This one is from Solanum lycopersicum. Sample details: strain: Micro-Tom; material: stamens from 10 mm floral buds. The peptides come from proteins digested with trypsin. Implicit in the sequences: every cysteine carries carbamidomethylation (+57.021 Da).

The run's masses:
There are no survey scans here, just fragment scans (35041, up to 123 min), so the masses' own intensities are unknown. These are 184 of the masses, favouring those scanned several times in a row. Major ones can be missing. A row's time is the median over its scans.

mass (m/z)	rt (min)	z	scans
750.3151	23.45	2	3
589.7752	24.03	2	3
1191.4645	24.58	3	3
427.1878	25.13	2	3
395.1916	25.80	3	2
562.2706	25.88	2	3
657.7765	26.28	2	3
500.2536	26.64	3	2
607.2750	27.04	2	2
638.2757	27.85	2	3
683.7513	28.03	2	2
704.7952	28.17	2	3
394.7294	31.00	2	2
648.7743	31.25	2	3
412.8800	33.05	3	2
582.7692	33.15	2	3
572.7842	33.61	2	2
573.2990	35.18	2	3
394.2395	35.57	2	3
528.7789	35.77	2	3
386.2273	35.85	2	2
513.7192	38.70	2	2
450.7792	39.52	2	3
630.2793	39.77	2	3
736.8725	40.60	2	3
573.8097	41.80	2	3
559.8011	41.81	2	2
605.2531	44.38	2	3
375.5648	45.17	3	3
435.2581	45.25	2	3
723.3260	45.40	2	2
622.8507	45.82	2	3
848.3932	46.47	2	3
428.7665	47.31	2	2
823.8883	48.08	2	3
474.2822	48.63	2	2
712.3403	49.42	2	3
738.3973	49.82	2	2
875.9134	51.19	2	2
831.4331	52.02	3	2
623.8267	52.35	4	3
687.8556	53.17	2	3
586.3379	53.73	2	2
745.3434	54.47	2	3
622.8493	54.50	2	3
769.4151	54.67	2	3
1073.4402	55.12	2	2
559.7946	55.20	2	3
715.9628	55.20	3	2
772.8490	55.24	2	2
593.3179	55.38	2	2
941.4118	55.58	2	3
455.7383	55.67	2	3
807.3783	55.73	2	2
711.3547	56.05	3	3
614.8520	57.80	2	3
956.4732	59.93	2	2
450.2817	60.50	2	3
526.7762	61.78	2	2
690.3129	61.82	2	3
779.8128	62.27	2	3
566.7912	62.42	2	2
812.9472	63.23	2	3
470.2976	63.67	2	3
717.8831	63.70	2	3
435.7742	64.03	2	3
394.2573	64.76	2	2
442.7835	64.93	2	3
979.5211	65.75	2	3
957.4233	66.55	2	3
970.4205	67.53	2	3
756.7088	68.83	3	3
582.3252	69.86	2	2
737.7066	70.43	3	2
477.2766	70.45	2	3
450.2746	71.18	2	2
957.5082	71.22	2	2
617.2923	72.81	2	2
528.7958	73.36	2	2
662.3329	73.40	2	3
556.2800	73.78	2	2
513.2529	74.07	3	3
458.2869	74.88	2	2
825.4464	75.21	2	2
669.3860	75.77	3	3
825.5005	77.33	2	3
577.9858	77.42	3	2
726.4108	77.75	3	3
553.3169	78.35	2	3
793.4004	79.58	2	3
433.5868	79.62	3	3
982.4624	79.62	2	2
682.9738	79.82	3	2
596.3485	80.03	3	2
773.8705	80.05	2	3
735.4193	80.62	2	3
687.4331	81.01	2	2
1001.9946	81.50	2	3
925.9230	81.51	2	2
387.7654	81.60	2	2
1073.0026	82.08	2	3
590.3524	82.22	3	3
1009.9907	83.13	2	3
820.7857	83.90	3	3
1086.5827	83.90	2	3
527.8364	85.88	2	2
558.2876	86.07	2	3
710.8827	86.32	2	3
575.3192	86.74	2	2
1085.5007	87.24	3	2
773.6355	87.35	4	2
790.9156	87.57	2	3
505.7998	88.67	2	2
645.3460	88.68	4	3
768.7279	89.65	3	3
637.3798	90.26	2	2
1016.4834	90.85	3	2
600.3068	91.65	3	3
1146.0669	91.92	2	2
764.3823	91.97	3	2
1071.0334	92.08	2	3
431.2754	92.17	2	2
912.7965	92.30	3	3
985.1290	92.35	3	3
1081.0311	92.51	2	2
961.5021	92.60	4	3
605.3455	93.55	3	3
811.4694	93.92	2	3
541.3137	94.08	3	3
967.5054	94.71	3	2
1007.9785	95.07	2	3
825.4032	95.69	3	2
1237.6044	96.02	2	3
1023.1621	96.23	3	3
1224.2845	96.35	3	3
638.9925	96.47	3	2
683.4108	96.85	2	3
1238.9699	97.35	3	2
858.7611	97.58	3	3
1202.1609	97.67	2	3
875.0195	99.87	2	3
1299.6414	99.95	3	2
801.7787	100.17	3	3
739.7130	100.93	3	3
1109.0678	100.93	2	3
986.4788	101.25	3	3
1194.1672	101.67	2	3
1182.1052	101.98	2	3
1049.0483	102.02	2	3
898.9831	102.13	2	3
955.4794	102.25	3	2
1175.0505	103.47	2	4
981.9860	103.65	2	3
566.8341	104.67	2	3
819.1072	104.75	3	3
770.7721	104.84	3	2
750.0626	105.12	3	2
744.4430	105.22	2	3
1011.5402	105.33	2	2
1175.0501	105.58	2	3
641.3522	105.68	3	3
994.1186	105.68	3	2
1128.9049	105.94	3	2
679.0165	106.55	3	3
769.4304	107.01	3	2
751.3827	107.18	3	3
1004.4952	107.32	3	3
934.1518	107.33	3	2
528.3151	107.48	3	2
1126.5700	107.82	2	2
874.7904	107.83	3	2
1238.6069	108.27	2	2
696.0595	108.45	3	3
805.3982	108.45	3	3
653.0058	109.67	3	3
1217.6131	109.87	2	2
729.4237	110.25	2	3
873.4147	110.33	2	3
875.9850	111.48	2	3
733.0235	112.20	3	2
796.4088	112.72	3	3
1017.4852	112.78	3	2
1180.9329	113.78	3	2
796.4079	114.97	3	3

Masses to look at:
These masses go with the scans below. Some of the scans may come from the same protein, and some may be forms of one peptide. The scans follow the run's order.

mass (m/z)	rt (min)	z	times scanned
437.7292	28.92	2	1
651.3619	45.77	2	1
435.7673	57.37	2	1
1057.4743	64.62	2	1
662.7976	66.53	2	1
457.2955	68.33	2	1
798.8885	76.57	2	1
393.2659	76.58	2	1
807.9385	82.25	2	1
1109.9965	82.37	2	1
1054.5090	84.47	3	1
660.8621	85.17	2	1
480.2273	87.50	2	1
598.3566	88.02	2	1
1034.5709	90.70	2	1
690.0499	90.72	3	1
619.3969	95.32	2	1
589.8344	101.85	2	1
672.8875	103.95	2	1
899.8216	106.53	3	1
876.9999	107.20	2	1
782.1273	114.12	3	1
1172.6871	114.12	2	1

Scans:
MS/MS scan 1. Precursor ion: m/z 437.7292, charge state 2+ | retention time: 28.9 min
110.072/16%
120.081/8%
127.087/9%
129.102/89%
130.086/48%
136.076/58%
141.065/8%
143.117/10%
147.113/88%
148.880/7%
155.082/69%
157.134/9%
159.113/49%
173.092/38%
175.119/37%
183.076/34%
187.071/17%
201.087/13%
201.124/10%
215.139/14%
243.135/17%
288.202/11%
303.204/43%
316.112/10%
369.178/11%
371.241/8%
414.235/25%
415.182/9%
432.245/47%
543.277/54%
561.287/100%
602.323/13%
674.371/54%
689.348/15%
Shortlist:
- EALEEGVK | 99%
Source protein: Uncharacterized protein (A0A3Q7GJ53)
Fragment ions: y1+ at 147.11 | y3+ at 303.20 | y4+ at 432.25 | y5+ at 561.29 | y6+ at 674.37 | b2+ at 201.09 | y1-H2O+ at 129.10 | y1-NH3+ at 130.09 | y4-H2O+ at 414.24 | y5-H2O+ at 543.28 | b2-H2O+ at 183.08 | a2+ at 173.09 | EG internal at 187.07 | LE-CO internal at 215.14 | LE internal at 243.14 | EEG internal at 316.11 | EEGV internal at 415.18

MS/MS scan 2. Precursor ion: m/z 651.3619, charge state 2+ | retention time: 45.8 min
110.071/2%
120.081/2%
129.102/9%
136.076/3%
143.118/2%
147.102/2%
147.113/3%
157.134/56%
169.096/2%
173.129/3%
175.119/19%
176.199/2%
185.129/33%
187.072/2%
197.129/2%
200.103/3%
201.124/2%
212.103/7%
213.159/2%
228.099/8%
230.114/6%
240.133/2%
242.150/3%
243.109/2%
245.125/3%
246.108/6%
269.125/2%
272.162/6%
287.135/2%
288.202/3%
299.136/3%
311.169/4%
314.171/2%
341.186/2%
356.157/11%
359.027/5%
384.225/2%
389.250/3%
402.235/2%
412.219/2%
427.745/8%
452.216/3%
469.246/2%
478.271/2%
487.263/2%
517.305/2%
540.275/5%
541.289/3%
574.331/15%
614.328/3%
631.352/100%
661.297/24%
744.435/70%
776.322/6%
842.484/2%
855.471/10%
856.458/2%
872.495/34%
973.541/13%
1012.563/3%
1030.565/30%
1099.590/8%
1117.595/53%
Shortlist:
- ALSGTQLGGQTIR | 99%
Source protein: RRM domain-containing protein (A0A3Q7FFB2)
Fragment ions: y1+ at 175.12 | y2+ at 288.20 | y3+ at 389.25 | y4+ at 517.31 | y5+ at 574.33 | y6+ at 631.35 | y7+ at 744.44 | y8+ at 872.50 | y9+ at 973.54 | y10+ at 1030.57 | y11+ at 1117.60 | b2+ at 185.13 | b3+ at 272.16 | y6-NH3+ at 614.33 | y8-NH3+ at 855.47 | y8-H2O++ at 427.75 | y9-H2O++ at 478.27 | y10-H2O+ at 1012.56 | y11-H2O+ at 1099.59 | b4-H2O+ at 311.17 | b5-H2O+ at 412.22 | b6-H2O+ at 540.28 | a2+ at 157.13 | LS-CO internal at 173.13 | LS internal at 201.12 | TQ-H2O internal at 212.10 | SGT-H2O internal at 228.10 | TQ internal at 230.11 | QL internal at 242.15 | GGQ internal at 243.11 | SGT internal at 246.11 | GTQ-H2O internal at 269.13 | GTQ internal at 287.14

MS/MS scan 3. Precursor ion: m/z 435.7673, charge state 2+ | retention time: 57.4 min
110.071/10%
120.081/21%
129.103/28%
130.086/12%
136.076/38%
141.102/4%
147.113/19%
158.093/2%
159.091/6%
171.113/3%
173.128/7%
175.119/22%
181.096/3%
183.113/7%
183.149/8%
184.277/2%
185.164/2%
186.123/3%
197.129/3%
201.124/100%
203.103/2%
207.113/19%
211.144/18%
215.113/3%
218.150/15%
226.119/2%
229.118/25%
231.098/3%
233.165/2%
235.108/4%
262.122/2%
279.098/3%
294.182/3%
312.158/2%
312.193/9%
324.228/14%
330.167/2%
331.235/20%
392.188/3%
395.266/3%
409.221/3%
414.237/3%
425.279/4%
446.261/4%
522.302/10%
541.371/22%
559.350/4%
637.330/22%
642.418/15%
Shortlist:
- DLTPILAK | 99%
Source protein: Cytochrome P450 (LOC101254719, A0A3Q7HW50)
Fragment ions: y1+ at 147.11 | y2+ at 218.15 | y3+ at 331.24 | y5+ at 541.37 | y6+ at 642.42 | b2+ at 229.12 | b3+ at 330.17 | y1-H2O+ at 129.10 | y1-NH3+ at 130.09 | b3-H2O+ at 312.16 | a2+ at 201.12 | PI-CO internal at 183.15 | PI internal at 211.14 | LTP-H2O internal at 294.18 | LTP internal at 312.19 | PIL internal at 324.23 | PILA internal at 395.27 | LTPI internal at 425.28

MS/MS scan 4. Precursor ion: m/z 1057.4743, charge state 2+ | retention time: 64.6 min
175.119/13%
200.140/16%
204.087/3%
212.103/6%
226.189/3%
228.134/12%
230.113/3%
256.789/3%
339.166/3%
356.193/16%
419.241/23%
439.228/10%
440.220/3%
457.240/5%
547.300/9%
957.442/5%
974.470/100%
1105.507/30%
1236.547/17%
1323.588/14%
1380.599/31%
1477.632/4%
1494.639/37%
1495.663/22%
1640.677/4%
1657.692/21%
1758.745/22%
Shortlist:
- NLQTYNGSMMPNSEQPFR | 99%
Source protein: RRM domain-containing protein (A0A3Q7FFB2)
Fragment ions: y1+ at 175.12 | y3+ at 419.24 | y4+ at 547.30 | y8+ at 974.47 | y9+ at 1105.51 | y10+ at 1236.55 | y11+ at 1323.59 | y12+ at 1380.60 | y13+ at 1494.64 | y14+ at 1657.69 | y15+ at 1758.75 | b2+ at 228.13 | b3+ at 356.19 | b4+ at 457.24 | y8-NH3+ at 957.44 | y13-NH3+ at 1477.63 | y14-NH3+ at 1640.68 | b3-NH3+ at 339.17 | b4-H2O+ at 439.23 | b4-NH3+ at 440.22 | a2+ at 200.14 | PN internal at 212.10 | QT internal at 230.11

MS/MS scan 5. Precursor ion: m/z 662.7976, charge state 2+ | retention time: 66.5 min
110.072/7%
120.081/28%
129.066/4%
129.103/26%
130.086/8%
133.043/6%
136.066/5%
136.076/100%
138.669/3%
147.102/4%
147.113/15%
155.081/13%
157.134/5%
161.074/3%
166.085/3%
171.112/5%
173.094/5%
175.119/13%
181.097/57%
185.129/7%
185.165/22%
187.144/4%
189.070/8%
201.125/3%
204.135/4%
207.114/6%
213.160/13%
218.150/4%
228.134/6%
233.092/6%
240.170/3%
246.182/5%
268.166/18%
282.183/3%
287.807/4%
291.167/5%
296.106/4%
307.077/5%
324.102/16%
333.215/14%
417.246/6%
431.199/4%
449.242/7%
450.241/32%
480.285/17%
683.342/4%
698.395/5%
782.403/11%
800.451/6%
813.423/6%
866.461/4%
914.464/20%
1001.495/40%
Shortlist:
- YCSTDAFFSVK | 99%
Source protein: Uncharacterized protein (A0A3Q7GJ53)
Fragment ions: y1+ at 147.11 | y2+ at 246.18 | y3+ at 333.22 | y4+ at 480.29 | y6+ at 698.40 | y7+ at 813.42 | y8+ at 914.46 | y9+ at 1001.50 | b2+ at 324.10 | y1-H2O+ at 129.10 | y1-NH3+ at 130.09 | a2+ at 296.11 | immonium F at 120.08 | immonium C(cam) at 133.04 | immonium Y at 136.08

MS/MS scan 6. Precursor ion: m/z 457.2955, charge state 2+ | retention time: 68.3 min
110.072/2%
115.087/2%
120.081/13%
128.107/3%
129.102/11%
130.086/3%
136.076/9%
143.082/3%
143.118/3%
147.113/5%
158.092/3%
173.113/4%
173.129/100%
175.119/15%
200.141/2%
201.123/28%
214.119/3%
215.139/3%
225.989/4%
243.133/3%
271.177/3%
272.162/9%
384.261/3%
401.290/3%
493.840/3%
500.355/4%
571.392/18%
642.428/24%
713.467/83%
Shortlist:
- SIAAAVLLR | 99%
Source protein: Cytochrome P450 (LOC101254719, A0A3Q7HW50)
Fragment ions: y1+ at 175.12 | y3+ at 401.29 | y4+ at 500.36 | y5+ at 571.39 | y6+ at 642.43 | y7+ at 713.47 | b2+ at 201.12 | b3+ at 272.16 | y1-NH3+ at 158.09 | y2-NH3+ at 271.18 | y3-NH3+ at 384.26 | a2+ at 173.13 | AA-CO internal at 115.09 | AA internal at 143.08 | AAA internal at 214.12

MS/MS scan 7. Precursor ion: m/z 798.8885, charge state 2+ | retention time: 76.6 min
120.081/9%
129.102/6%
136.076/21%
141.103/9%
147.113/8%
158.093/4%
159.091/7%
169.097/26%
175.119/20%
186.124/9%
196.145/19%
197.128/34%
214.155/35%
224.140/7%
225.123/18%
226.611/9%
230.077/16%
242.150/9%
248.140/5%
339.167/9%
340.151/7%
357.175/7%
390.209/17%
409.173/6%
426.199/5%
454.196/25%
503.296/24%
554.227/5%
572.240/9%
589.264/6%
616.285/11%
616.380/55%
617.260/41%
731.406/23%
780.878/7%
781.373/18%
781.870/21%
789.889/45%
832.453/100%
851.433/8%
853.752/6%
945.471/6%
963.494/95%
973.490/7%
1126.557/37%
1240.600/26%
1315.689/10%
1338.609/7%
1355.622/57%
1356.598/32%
Shortlist:
- QLDNYMTDIINTR | 99%
Source protein: Cytochrome P450 (LOC101254719, A0A3Q7HW50)
Fragment ions: y1+ at 175.12 | y3+ at 390.21 | y4+ at 503.30 | y5+ at 616.38 | y6+ at 731.41 | y7+ at 832.45 | y8+ at 963.49 | y9+ at 1126.56 | y10+ at 1240.60 | y11+ at 1355.62 | b2+ at 242.15 | b3+ at 357.18 | y1-NH3+ at 158.09 | y8-H2O+ at 945.47 | y11-NH3+ at 1338.61 | b2-H2O+ at 224.14 | b2-NH3+ at 225.12 | b3-H2O+ at 339.17 | b3-NH3+ at 340.15 | b4-NH3+ at 454.20 | b5-NH3+ at 617.26 | a2+ at 214.16 | precursor-H2O++ at 789.89 | DN internal at 230.08 | immonium Y at 136.08

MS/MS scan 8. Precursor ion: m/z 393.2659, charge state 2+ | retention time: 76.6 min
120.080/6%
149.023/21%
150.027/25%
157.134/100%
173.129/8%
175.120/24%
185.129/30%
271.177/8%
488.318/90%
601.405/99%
Shortlist:
- ALLSLLR | 95%
Source protein: Apoptosis inhibitor 5 (LOC101253728, A0A3Q7ICN5)
Fragment ions: y1+ at 175.12 | y4+ at 488.32 | y5+ at 601.41 | b2+ at 185.13 | y2-NH3+ at 271.18 | a2+ at 157.13

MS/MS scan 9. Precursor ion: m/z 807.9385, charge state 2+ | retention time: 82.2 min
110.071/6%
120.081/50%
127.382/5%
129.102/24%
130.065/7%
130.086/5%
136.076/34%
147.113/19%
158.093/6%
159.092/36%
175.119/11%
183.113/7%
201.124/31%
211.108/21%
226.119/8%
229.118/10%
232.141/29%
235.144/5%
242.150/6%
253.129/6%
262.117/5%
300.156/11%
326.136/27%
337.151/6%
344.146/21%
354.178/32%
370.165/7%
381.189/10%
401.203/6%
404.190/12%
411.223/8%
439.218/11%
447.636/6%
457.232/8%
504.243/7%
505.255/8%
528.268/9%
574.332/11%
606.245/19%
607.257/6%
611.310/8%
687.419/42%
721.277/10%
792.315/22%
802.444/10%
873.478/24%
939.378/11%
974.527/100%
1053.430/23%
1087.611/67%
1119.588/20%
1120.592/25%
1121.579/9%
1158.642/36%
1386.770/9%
Shortlist:
- EVDLAITADLGTLQR | 99%
Source protein: Uncharacterized protein (A0A3Q7GJ53)
Fragment ions: y1+ at 175.12 | y5+ at 574.33 | y6+ at 687.42 | y7+ at 802.44 | y8+ at 873.48 | y9+ at 974.53 | y10+ at 1087.61 | y11+ at 1158.64 | y13+ at 1386.77 | b2+ at 229.12 | b3+ at 344.15 | b4+ at 457.23 | b5+ at 528.27 | y1-NH3+ at 158.09 | b2-H2O+ at 211.11 | b3-H2O+ at 326.14 | b4-H2O+ at 439.22 | a2+ at 201.12 | LQ internal at 242.15 | DLA internal at 300.16 | ITAD internal at 401.20

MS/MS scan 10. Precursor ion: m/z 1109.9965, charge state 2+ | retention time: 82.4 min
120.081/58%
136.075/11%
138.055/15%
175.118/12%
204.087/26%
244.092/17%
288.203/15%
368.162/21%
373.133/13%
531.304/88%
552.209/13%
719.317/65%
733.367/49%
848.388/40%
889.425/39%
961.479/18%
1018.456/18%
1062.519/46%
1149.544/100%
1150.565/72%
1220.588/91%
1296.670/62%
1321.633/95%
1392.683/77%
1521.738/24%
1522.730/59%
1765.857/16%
Shortlist:
- GYFSNEEATASTLDSDGWLR | 99%
Source protein: Uncharacterized protein (LOC101251665, A0A3Q7JD55)
Fragment ions: y1+ at 175.12 | y2+ at 288.20 | y4+ at 531.30 | y6+ at 733.37 | y7+ at 848.39 | y8+ at 961.48 | y9+ at 1062.52 | y10+ at 1149.54 | y11+ at 1220.59 | y12+ at 1321.63 | y13+ at 1392.68 | y14+ at 1521.74 | b3+ at 368.16 | b5-NH3+ at 552.21 | NE internal at 244.09 | NEE internal at 373.13 | immonium F at 120.08 | immonium Y at 136.08

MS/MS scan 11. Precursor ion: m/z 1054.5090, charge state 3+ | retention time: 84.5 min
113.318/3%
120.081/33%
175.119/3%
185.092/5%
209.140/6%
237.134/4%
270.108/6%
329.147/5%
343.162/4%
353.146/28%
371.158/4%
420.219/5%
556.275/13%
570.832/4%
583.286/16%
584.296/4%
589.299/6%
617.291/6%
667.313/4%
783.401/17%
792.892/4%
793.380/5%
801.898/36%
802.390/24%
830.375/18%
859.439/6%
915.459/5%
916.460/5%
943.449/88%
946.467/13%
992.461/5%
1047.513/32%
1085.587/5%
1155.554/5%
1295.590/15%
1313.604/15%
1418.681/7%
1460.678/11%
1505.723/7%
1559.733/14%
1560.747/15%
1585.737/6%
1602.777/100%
Shortlist:
- HVISDDYLPDGTFVPSGSNITYSIYSTGR | 99%
Source protein: Cytochrome P450 (LOC101254719, A0A3Q7HW50)
Fragment ions: y1+ at 175.12 | y4+ at 420.22 | y5+ at 583.29 | y7+ at 783.40 | y8+ at 946.47 | y9+ at 1047.51 | y13+ at 1418.68 | y14+ at 1505.72 | y15+ at 1602.78 | y15++ at 801.90 | b2+ at 237.13 | b6+ at 667.31 | b7+ at 830.38 | b8+ at 943.45 | b10+ at 1155.55 | b12+ at 1313.60 | b13+ at 1460.68 | b14+ at 1559.73 | y15-NH3+ at 1585.74 | y15-H2O++ at 792.89 | y15-NH3++ at 793.38 | y17-NH3++ at 916.46 | b12-H2O+ at 1295.59 | b19-H2O++ at 992.46 | a2+ at 209.14 | a8+ at 915.46 | PS internal at 185.09 | PDG internal at 270.11 | PSGS internal at 329.15 | PDGT internal at 371.16 | PSGSNI internal at 556.28 | PDGTFV internal at 617.29 | immonium F at 120.08 | b14+ 13C at 1560.75

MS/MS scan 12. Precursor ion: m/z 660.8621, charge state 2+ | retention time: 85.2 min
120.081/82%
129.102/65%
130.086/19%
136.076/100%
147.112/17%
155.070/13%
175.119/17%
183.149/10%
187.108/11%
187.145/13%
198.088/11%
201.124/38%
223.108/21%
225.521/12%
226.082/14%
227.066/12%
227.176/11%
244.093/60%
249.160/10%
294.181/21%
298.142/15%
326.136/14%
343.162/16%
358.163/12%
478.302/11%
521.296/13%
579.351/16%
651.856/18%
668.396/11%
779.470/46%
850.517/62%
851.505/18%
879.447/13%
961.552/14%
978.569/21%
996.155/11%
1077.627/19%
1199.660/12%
Shortlist:
- QDVQASLTALFK | 99%
Source protein: Apoptosis inhibitor 5 (LOC101253728, A0A3Q7ICN5)
Fragment ions: y1+ at 147.11 | y2+ at 294.18 | y4+ at 478.30 | y5+ at 579.35 | y7+ at 779.47 | y8+ at 850.52 | y9+ at 978.57 | y10+ at 1077.63 | b2+ at 244.09 | b3+ at 343.16 | y1-H2O+ at 129.10 | y1-NH3+ at 130.09 | y9-NH3+ at 961.55 | b2-H2O+ at 226.08 | b2-NH3+ at 227.07 | b3-NH3+ at 326.14 | precursor-H2O++ at 651.86 | SL internal at 201.12 | immonium F at 120.08

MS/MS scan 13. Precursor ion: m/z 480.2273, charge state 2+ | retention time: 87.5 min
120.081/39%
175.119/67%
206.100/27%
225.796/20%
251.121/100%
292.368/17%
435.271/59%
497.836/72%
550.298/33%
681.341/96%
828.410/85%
Shortlist:
- MFMDFLR | 99%
Source protein: Apoptosis inhibitor 5 (LOC101253728, A0A3Q7ICN5)
Fragment ions: y1+ at 175.12 | y3+ at 435.27 | y4+ at 550.30 | y5+ at 681.34 | y6+ at 828.41 | a2+ at 251.12 | immonium F at 120.08

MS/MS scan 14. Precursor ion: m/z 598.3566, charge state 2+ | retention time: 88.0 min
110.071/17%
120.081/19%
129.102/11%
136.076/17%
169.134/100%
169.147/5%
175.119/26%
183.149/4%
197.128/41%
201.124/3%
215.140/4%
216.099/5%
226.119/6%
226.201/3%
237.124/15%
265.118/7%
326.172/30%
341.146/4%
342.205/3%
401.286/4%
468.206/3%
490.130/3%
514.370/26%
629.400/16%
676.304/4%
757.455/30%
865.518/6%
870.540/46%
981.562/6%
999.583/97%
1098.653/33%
Shortlist:
- PVELQDLLLR | 99%
Source protein: Cytochrome P450 (LOC101254719, A0A3Q7HW50)
Fragment ions: y1+ at 175.12 | y3+ at 401.29 | y4+ at 514.37 | y5+ at 629.40 | y6+ at 757.46 | y7+ at 870.54 | y8+ at 999.58 | y9+ at 1098.65 | b2+ at 197.13 | b3+ at 326.17 | a2+ at 169.13 | VEL internal at 342.21

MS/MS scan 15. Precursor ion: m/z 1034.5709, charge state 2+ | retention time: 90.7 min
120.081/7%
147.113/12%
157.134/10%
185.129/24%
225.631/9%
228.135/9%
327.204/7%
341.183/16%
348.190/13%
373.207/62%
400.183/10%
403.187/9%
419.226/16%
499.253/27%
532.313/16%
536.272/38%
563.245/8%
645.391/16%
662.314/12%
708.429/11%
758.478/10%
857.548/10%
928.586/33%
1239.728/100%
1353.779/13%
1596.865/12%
Shortlist:
- AISSLDQNPDVAVIILAGSGK | 99%
Source protein: Uncharacterized protein (A0A3Q7GJ53)
Fragment ions: y1+ at 147.11 | y4+ at 348.19 | y5+ at 419.23 | y6+ at 532.31 | y7+ at 645.39 | y8+ at 758.48 | y9+ at 857.55 | y10+ at 928.59 | y13+ at 1239.73 | y14+ at 1353.78 | y16+ at 1596.87 | b2+ at 185.13 | b4-H2O+ at 341.18 | a2+ at 157.13 | SSLD internal at 403.19

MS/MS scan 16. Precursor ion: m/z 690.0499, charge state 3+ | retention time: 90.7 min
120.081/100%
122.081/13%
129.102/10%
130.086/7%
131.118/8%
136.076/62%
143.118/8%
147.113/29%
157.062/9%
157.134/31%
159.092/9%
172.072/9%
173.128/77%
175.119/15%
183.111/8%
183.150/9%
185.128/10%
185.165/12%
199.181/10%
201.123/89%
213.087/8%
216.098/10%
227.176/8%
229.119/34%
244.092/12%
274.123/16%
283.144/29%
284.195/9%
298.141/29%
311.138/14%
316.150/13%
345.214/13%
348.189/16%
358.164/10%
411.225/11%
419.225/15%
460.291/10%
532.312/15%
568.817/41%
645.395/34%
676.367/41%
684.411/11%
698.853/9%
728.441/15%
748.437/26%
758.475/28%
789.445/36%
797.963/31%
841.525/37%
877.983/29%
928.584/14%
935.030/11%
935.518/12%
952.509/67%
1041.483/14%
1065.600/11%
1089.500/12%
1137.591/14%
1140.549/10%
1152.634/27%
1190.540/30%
Same neutral mass as scan 15, in a different charge state and at about the same time. Shared peaks include scan 15's b2+, y1+, y4+, y5+, y6+, y7+, y8+ and y10+.
Shortlist:
- AISSLDQNPDVAVIILAGSGK | 90%
Source protein: Uncharacterized protein (A0A3Q7GJ53)
Fragment ions: y1+ at 147.11 | y4+ at 348.19 | y5+ at 419.23 | y6+ at 532.31 | y7+ at 645.40 | y8+ at 758.48 | y10+ at 928.58 | b2+ at 185.13 | b10+ at 1041.48 | b11+ at 1140.55 | y1-H2O+ at 129.10 | y1-NH3+ at 130.09 | a2+ at 157.13

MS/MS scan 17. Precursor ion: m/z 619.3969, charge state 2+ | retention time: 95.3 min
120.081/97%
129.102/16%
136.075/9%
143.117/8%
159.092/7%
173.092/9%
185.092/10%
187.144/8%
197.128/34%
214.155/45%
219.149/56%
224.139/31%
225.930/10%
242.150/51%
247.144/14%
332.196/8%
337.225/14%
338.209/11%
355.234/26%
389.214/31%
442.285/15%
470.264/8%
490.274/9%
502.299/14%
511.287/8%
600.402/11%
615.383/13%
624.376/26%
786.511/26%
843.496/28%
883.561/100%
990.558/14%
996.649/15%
Shortlist:
- QILPSVVQLLK | 60%
- QLLPSVVQLLK | 30%
Source protein: Apoptosis inhibitor 5 (LOC101253728, A0A3Q7ICN5)
Fragment ions, assuming the first: y5+ at 600.40 | y7+ at 786.51 | y8+ at 883.56 | y8++ at 442.29 | y9+ at 996.65 | b2+ at 242.15 | b3+ at 355.23 | y1-H2O+ at 129.10 | b2-H2O+ at 224.14 | b3-H2O+ at 337.23 | b3-NH3+ at 338.21 | a2+ at 214.16 | PS internal at 185.09 | PSVVQ internal at 511.29 | PSVVQL internal at 624.38
Probable second peptide in the scan: VFFDILIGNAK, charge 2, m/z 618.85; its peaks: b2+ at 247.14 | y4+ at 389.21 | y5+ at 502.30 | y6+ at 615.38 | y8+ at 843.50 | y9+ at 990.56

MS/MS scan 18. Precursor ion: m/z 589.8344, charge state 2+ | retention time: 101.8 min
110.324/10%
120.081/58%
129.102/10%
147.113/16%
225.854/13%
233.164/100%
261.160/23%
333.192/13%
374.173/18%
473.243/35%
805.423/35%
Shortlist:
- FIIPEFVWK | 90%
Source protein: Cytochrome P450 (LOC101254719, A0A3Q7HW50)
Fragment ions: y1+ at 147.11 | y2+ at 333.19 | y6+ at 805.42 | b2+ at 261.16 | y1-H2O+ at 129.10 | a2+ at 233.16 | PEF internal at 374.17 | PEFV internal at 473.24 | immonium F at 120.08

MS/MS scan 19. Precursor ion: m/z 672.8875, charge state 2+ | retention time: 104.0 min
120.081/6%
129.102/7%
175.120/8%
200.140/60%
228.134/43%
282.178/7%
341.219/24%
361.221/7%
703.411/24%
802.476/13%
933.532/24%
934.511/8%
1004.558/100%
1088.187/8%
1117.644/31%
Shortlist:
- NLIAMVQTIVSR | 99%
Source protein: Uncharacterized protein (LOC101251665, A0A3Q7JD55)
Fragment ions: y1+ at 175.12 | y3+ at 361.22 | y6+ at 703.41 | y7+ at 802.48 | y8+ at 933.53 | y9+ at 1004.56 | y10+ at 1117.64 | b2+ at 228.13 | b3+ at 341.22 | a2+ at 200.14

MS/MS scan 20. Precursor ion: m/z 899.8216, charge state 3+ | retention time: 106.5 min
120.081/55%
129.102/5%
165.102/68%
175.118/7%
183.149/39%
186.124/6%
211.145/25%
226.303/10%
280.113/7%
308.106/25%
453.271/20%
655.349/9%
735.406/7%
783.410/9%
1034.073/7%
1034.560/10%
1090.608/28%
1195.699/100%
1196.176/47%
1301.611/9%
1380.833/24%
Shortlist:
- FCPILEMAQVQGKPVELQDLLLR | 90%
Source protein: Cytochrome P450 (LOC101254719, A0A3Q7HW50)
Fragment ions: y1+ at 175.12 | y10+ at 1195.70 | y12+ at 1380.83 | y18++ at 1034.07 | y19++ at 1090.61 | b2+ at 308.11 | a2+ at 280.11 | PI-CO internal at 183.15 | GK internal at 186.12 | PI internal at 211.15 | PILE internal at 453.27 | PILEMA internal at 655.35 | immonium F at 120.08

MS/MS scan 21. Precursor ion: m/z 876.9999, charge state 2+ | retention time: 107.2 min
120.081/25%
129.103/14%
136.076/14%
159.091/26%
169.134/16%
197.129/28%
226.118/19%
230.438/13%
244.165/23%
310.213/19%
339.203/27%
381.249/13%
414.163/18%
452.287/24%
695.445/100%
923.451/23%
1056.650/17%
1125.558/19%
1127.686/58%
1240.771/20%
Shortlist:
- DSNPVLAFTIPQLLPK | 90%
Source protein: Uncharacterized protein (LOC101251665, A0A3Q7JD55)
Fragment ions: y2+ at 244.17 | y6+ at 695.45 | y9+ at 1056.65 | y10+ at 1127.69 | y11+ at 1240.77 | b4+ at 414.16 | y1-H2O+ at 129.10 | PV-CO internal at 169.13 | PV internal at 197.13 | PQ internal at 226.12 | PVL internal at 310.21 | IPQ internal at 339.20 | PVLA internal at 381.25 | IPQL internal at 452.29 | immonium F at 120.08

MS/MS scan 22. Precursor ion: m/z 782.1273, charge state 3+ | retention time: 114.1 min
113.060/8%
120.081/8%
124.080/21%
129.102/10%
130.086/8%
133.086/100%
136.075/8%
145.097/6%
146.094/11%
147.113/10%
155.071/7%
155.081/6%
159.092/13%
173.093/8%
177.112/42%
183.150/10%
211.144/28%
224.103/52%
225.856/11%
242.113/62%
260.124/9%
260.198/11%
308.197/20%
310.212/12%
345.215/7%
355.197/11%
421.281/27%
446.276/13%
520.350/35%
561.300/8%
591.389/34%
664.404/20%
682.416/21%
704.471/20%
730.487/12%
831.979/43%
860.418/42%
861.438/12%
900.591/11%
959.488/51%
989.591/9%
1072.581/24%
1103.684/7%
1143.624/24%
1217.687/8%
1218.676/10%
Shortlist:
- ATSLPLVPPILVALVNNADWIK | 99%
Source protein: Uncharacterized protein (LOC101251665, A0A3Q7JD55)
Fragment ions: y1+ at 147.11 | y2+ at 260.20 | y3+ at 446.28 | y4+ at 561.30 | y7+ at 860.42 | y8+ at 959.49 | y9+ at 1072.58 | y10+ at 1143.62 | y15++ at 831.98 | b2+ at 173.09 | b3+ at 260.12 | b7+ at 682.42 | b10+ at 989.59 | y1-H2O+ at 129.10 | y1-NH3+ at 130.09 | b2-H2O+ at 155.08 | b3-H2O+ at 242.11 | b4-H2O+ at 355.20 | b7-H2O+ at 664.40 | a2+ at 145.10 | LP-CO internal at 183.15 | LP internal at 211.14 | PPI internal at 308.20 | PLV internal at 310.21 | PPIL internal at 421.28 | PPILV internal at 520.35 | PPILVA internal at 591.39 | immonium W at 159.09

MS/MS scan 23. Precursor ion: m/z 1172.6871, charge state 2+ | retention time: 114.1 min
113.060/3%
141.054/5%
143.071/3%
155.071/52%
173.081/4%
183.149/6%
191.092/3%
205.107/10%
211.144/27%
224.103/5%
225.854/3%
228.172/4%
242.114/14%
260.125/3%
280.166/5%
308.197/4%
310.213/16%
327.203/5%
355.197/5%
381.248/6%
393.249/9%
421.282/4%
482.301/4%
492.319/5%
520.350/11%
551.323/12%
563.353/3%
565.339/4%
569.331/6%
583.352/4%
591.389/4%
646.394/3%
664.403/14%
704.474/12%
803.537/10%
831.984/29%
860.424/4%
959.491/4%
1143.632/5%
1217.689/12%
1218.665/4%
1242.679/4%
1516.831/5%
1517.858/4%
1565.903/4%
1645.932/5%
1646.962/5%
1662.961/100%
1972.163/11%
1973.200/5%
The same neutral mass as scan 22, in a different charge state and at about the same time. Shared peaks include scan 22's b3+, y7+, y8+, y10+ and y15++.
Shortlist:
- ATSLPLVPPILVALVNNADWIK | 90%
Source protein: Uncharacterized protein (LOC101251665, A0A3Q7JD55)
Fragment ions: y7+ at 860.42 | y8+ at 959.49 | y10+ at 1143.63 | y11+ at 1242.68 | y14+ at 1565.90 | y15+ at 1662.96 | y15++ at 831.98 | y18+ at 1972.16 | b3+ at 260.13 | b6+ at 583.35 | y15-NH3+ at 1645.93 | b3-H2O+ at 242.11 | b4-H2O+ at 355.20 | b6-H2O+ at 565.34 | b7-H2O+ at 664.40 | LP-CO internal at 183.15 | LP internal at 211.14 | PPI internal at 308.20 | PLV internal at 310.21 | LVN internal at 327.20 | PPIL internal at 421.28 | PPILV internal at 520.35 | PPILVA internal at 591.39

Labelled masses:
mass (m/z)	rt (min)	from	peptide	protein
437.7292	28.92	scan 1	EALEEGVK	Uncharacterized protein (A0A3Q7GJ53)
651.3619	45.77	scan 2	ALSGTQLGGQTIR	RRM domain-containing protein (A0A3Q7FFB2)
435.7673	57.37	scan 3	DLTPILAK	Cytochrome P450 (A0A3Q7HW50)
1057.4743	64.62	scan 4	NLQTYNGSMMPNSEQPFR	RRM domain-containing protein (A0A3Q7FFB2)
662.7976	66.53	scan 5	YCSTDAFFSVK	Uncharacterized protein (A0A3Q7GJ53)
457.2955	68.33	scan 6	SIAAAVLLR	Cytochrome P450 (A0A3Q7HW50)
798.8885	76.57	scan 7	QLDNYMTDIINTR	Cytochrome P450 (A0A3Q7HW50)
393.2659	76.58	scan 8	ALLSLLR	Apoptosis inhibitor 5 (A0A3Q7ICN5)
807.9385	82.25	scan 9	EVDLAITADLGTLQR	Uncharacterized protein (A0A3Q7GJ53)
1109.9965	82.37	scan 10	GYFSNEEATASTLDSDGWLR	Uncharacterized protein (A0A3Q7JD55)
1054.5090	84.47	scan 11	HVISDDYLPDGTFVPSGSNITYSIYSTGR	Cytochrome P450 (A0A3Q7HW50)
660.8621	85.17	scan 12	QDVQASLTALFK	Apoptosis inhibitor 5 (A0A3Q7ICN5)
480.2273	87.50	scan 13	MFMDFLR	Apoptosis inhibitor 5 (A0A3Q7ICN5)
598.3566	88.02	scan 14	PVELQDLLLR	Cytochrome P450 (A0A3Q7HW50)
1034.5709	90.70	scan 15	AISSLDQNPDVAVIILAGSGK	Uncharacterized protein (A0A3Q7GJ53)
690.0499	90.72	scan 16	AISSLDQNPDVAVIILAGSGK	Uncharacterized protein (A0A3Q7GJ53)
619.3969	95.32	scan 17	QILPSVVQLLK (I or L uncertain)	Apoptosis inhibitor 5 (A0A3Q7ICN5)
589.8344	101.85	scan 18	FIIPEFVWK	Cytochrome P450 (A0A3Q7HW50)
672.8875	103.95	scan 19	NLIAMVQTIVSR	Uncharacterized protein (A0A3Q7JD55)
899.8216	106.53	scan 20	FCPILEMAQVQGKPVELQDLLLR	Cytochrome P450 (A0A3Q7HW50)
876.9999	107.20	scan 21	DSNPVLAFTIPQLLPK	Uncharacterized protein (A0A3Q7JD55)
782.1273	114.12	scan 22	ATSLPLVPPILVALVNNADWIK	Uncharacterized protein (A0A3Q7JD55)
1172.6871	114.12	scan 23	ATSLPLVPPILVALVNNADWIK	Uncharacterized protein (A0A3Q7JD55)

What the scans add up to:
- Scans 1, 5, 9, 15 and 16: 4 peptides of Uncharacterized protein (A0A3Q7GJ53). These scans cover residues 43-63, 137-162 and 201-208 of its 258 residues.
- Scans 2 and 4: 2 peptides of RRM domain-containing protein (A0A3Q7FFB2). These scans cover residues 686-703 and 882-894 of its 977 residues.
- Scans 3, 6, 7, 11, 14, 18 and 20: 7 peptides of Cytochrome P450 (LOC101254719, A0A3Q7HW50). These scans cover residues 162-184, 226-234, 253-265, 389-417, 472-480 and 513-520 of its 554 residues.
- Scans 8, 12, 13 and 17: 4 peptides of Apoptosis inhibitor 5 (LOC101253728, A0A3Q7ICN5). These scans cover residues 128-146, 208-214 and 317-327 of its 556 residues.
- Scans 10, 19, 21, 22 and 23: 4 peptides of Uncharacterized protein (LOC101251665, A0A3Q7JD55). These scans cover residues 135-150, 221-232, 288-309 and 410-429 of its 552 residues.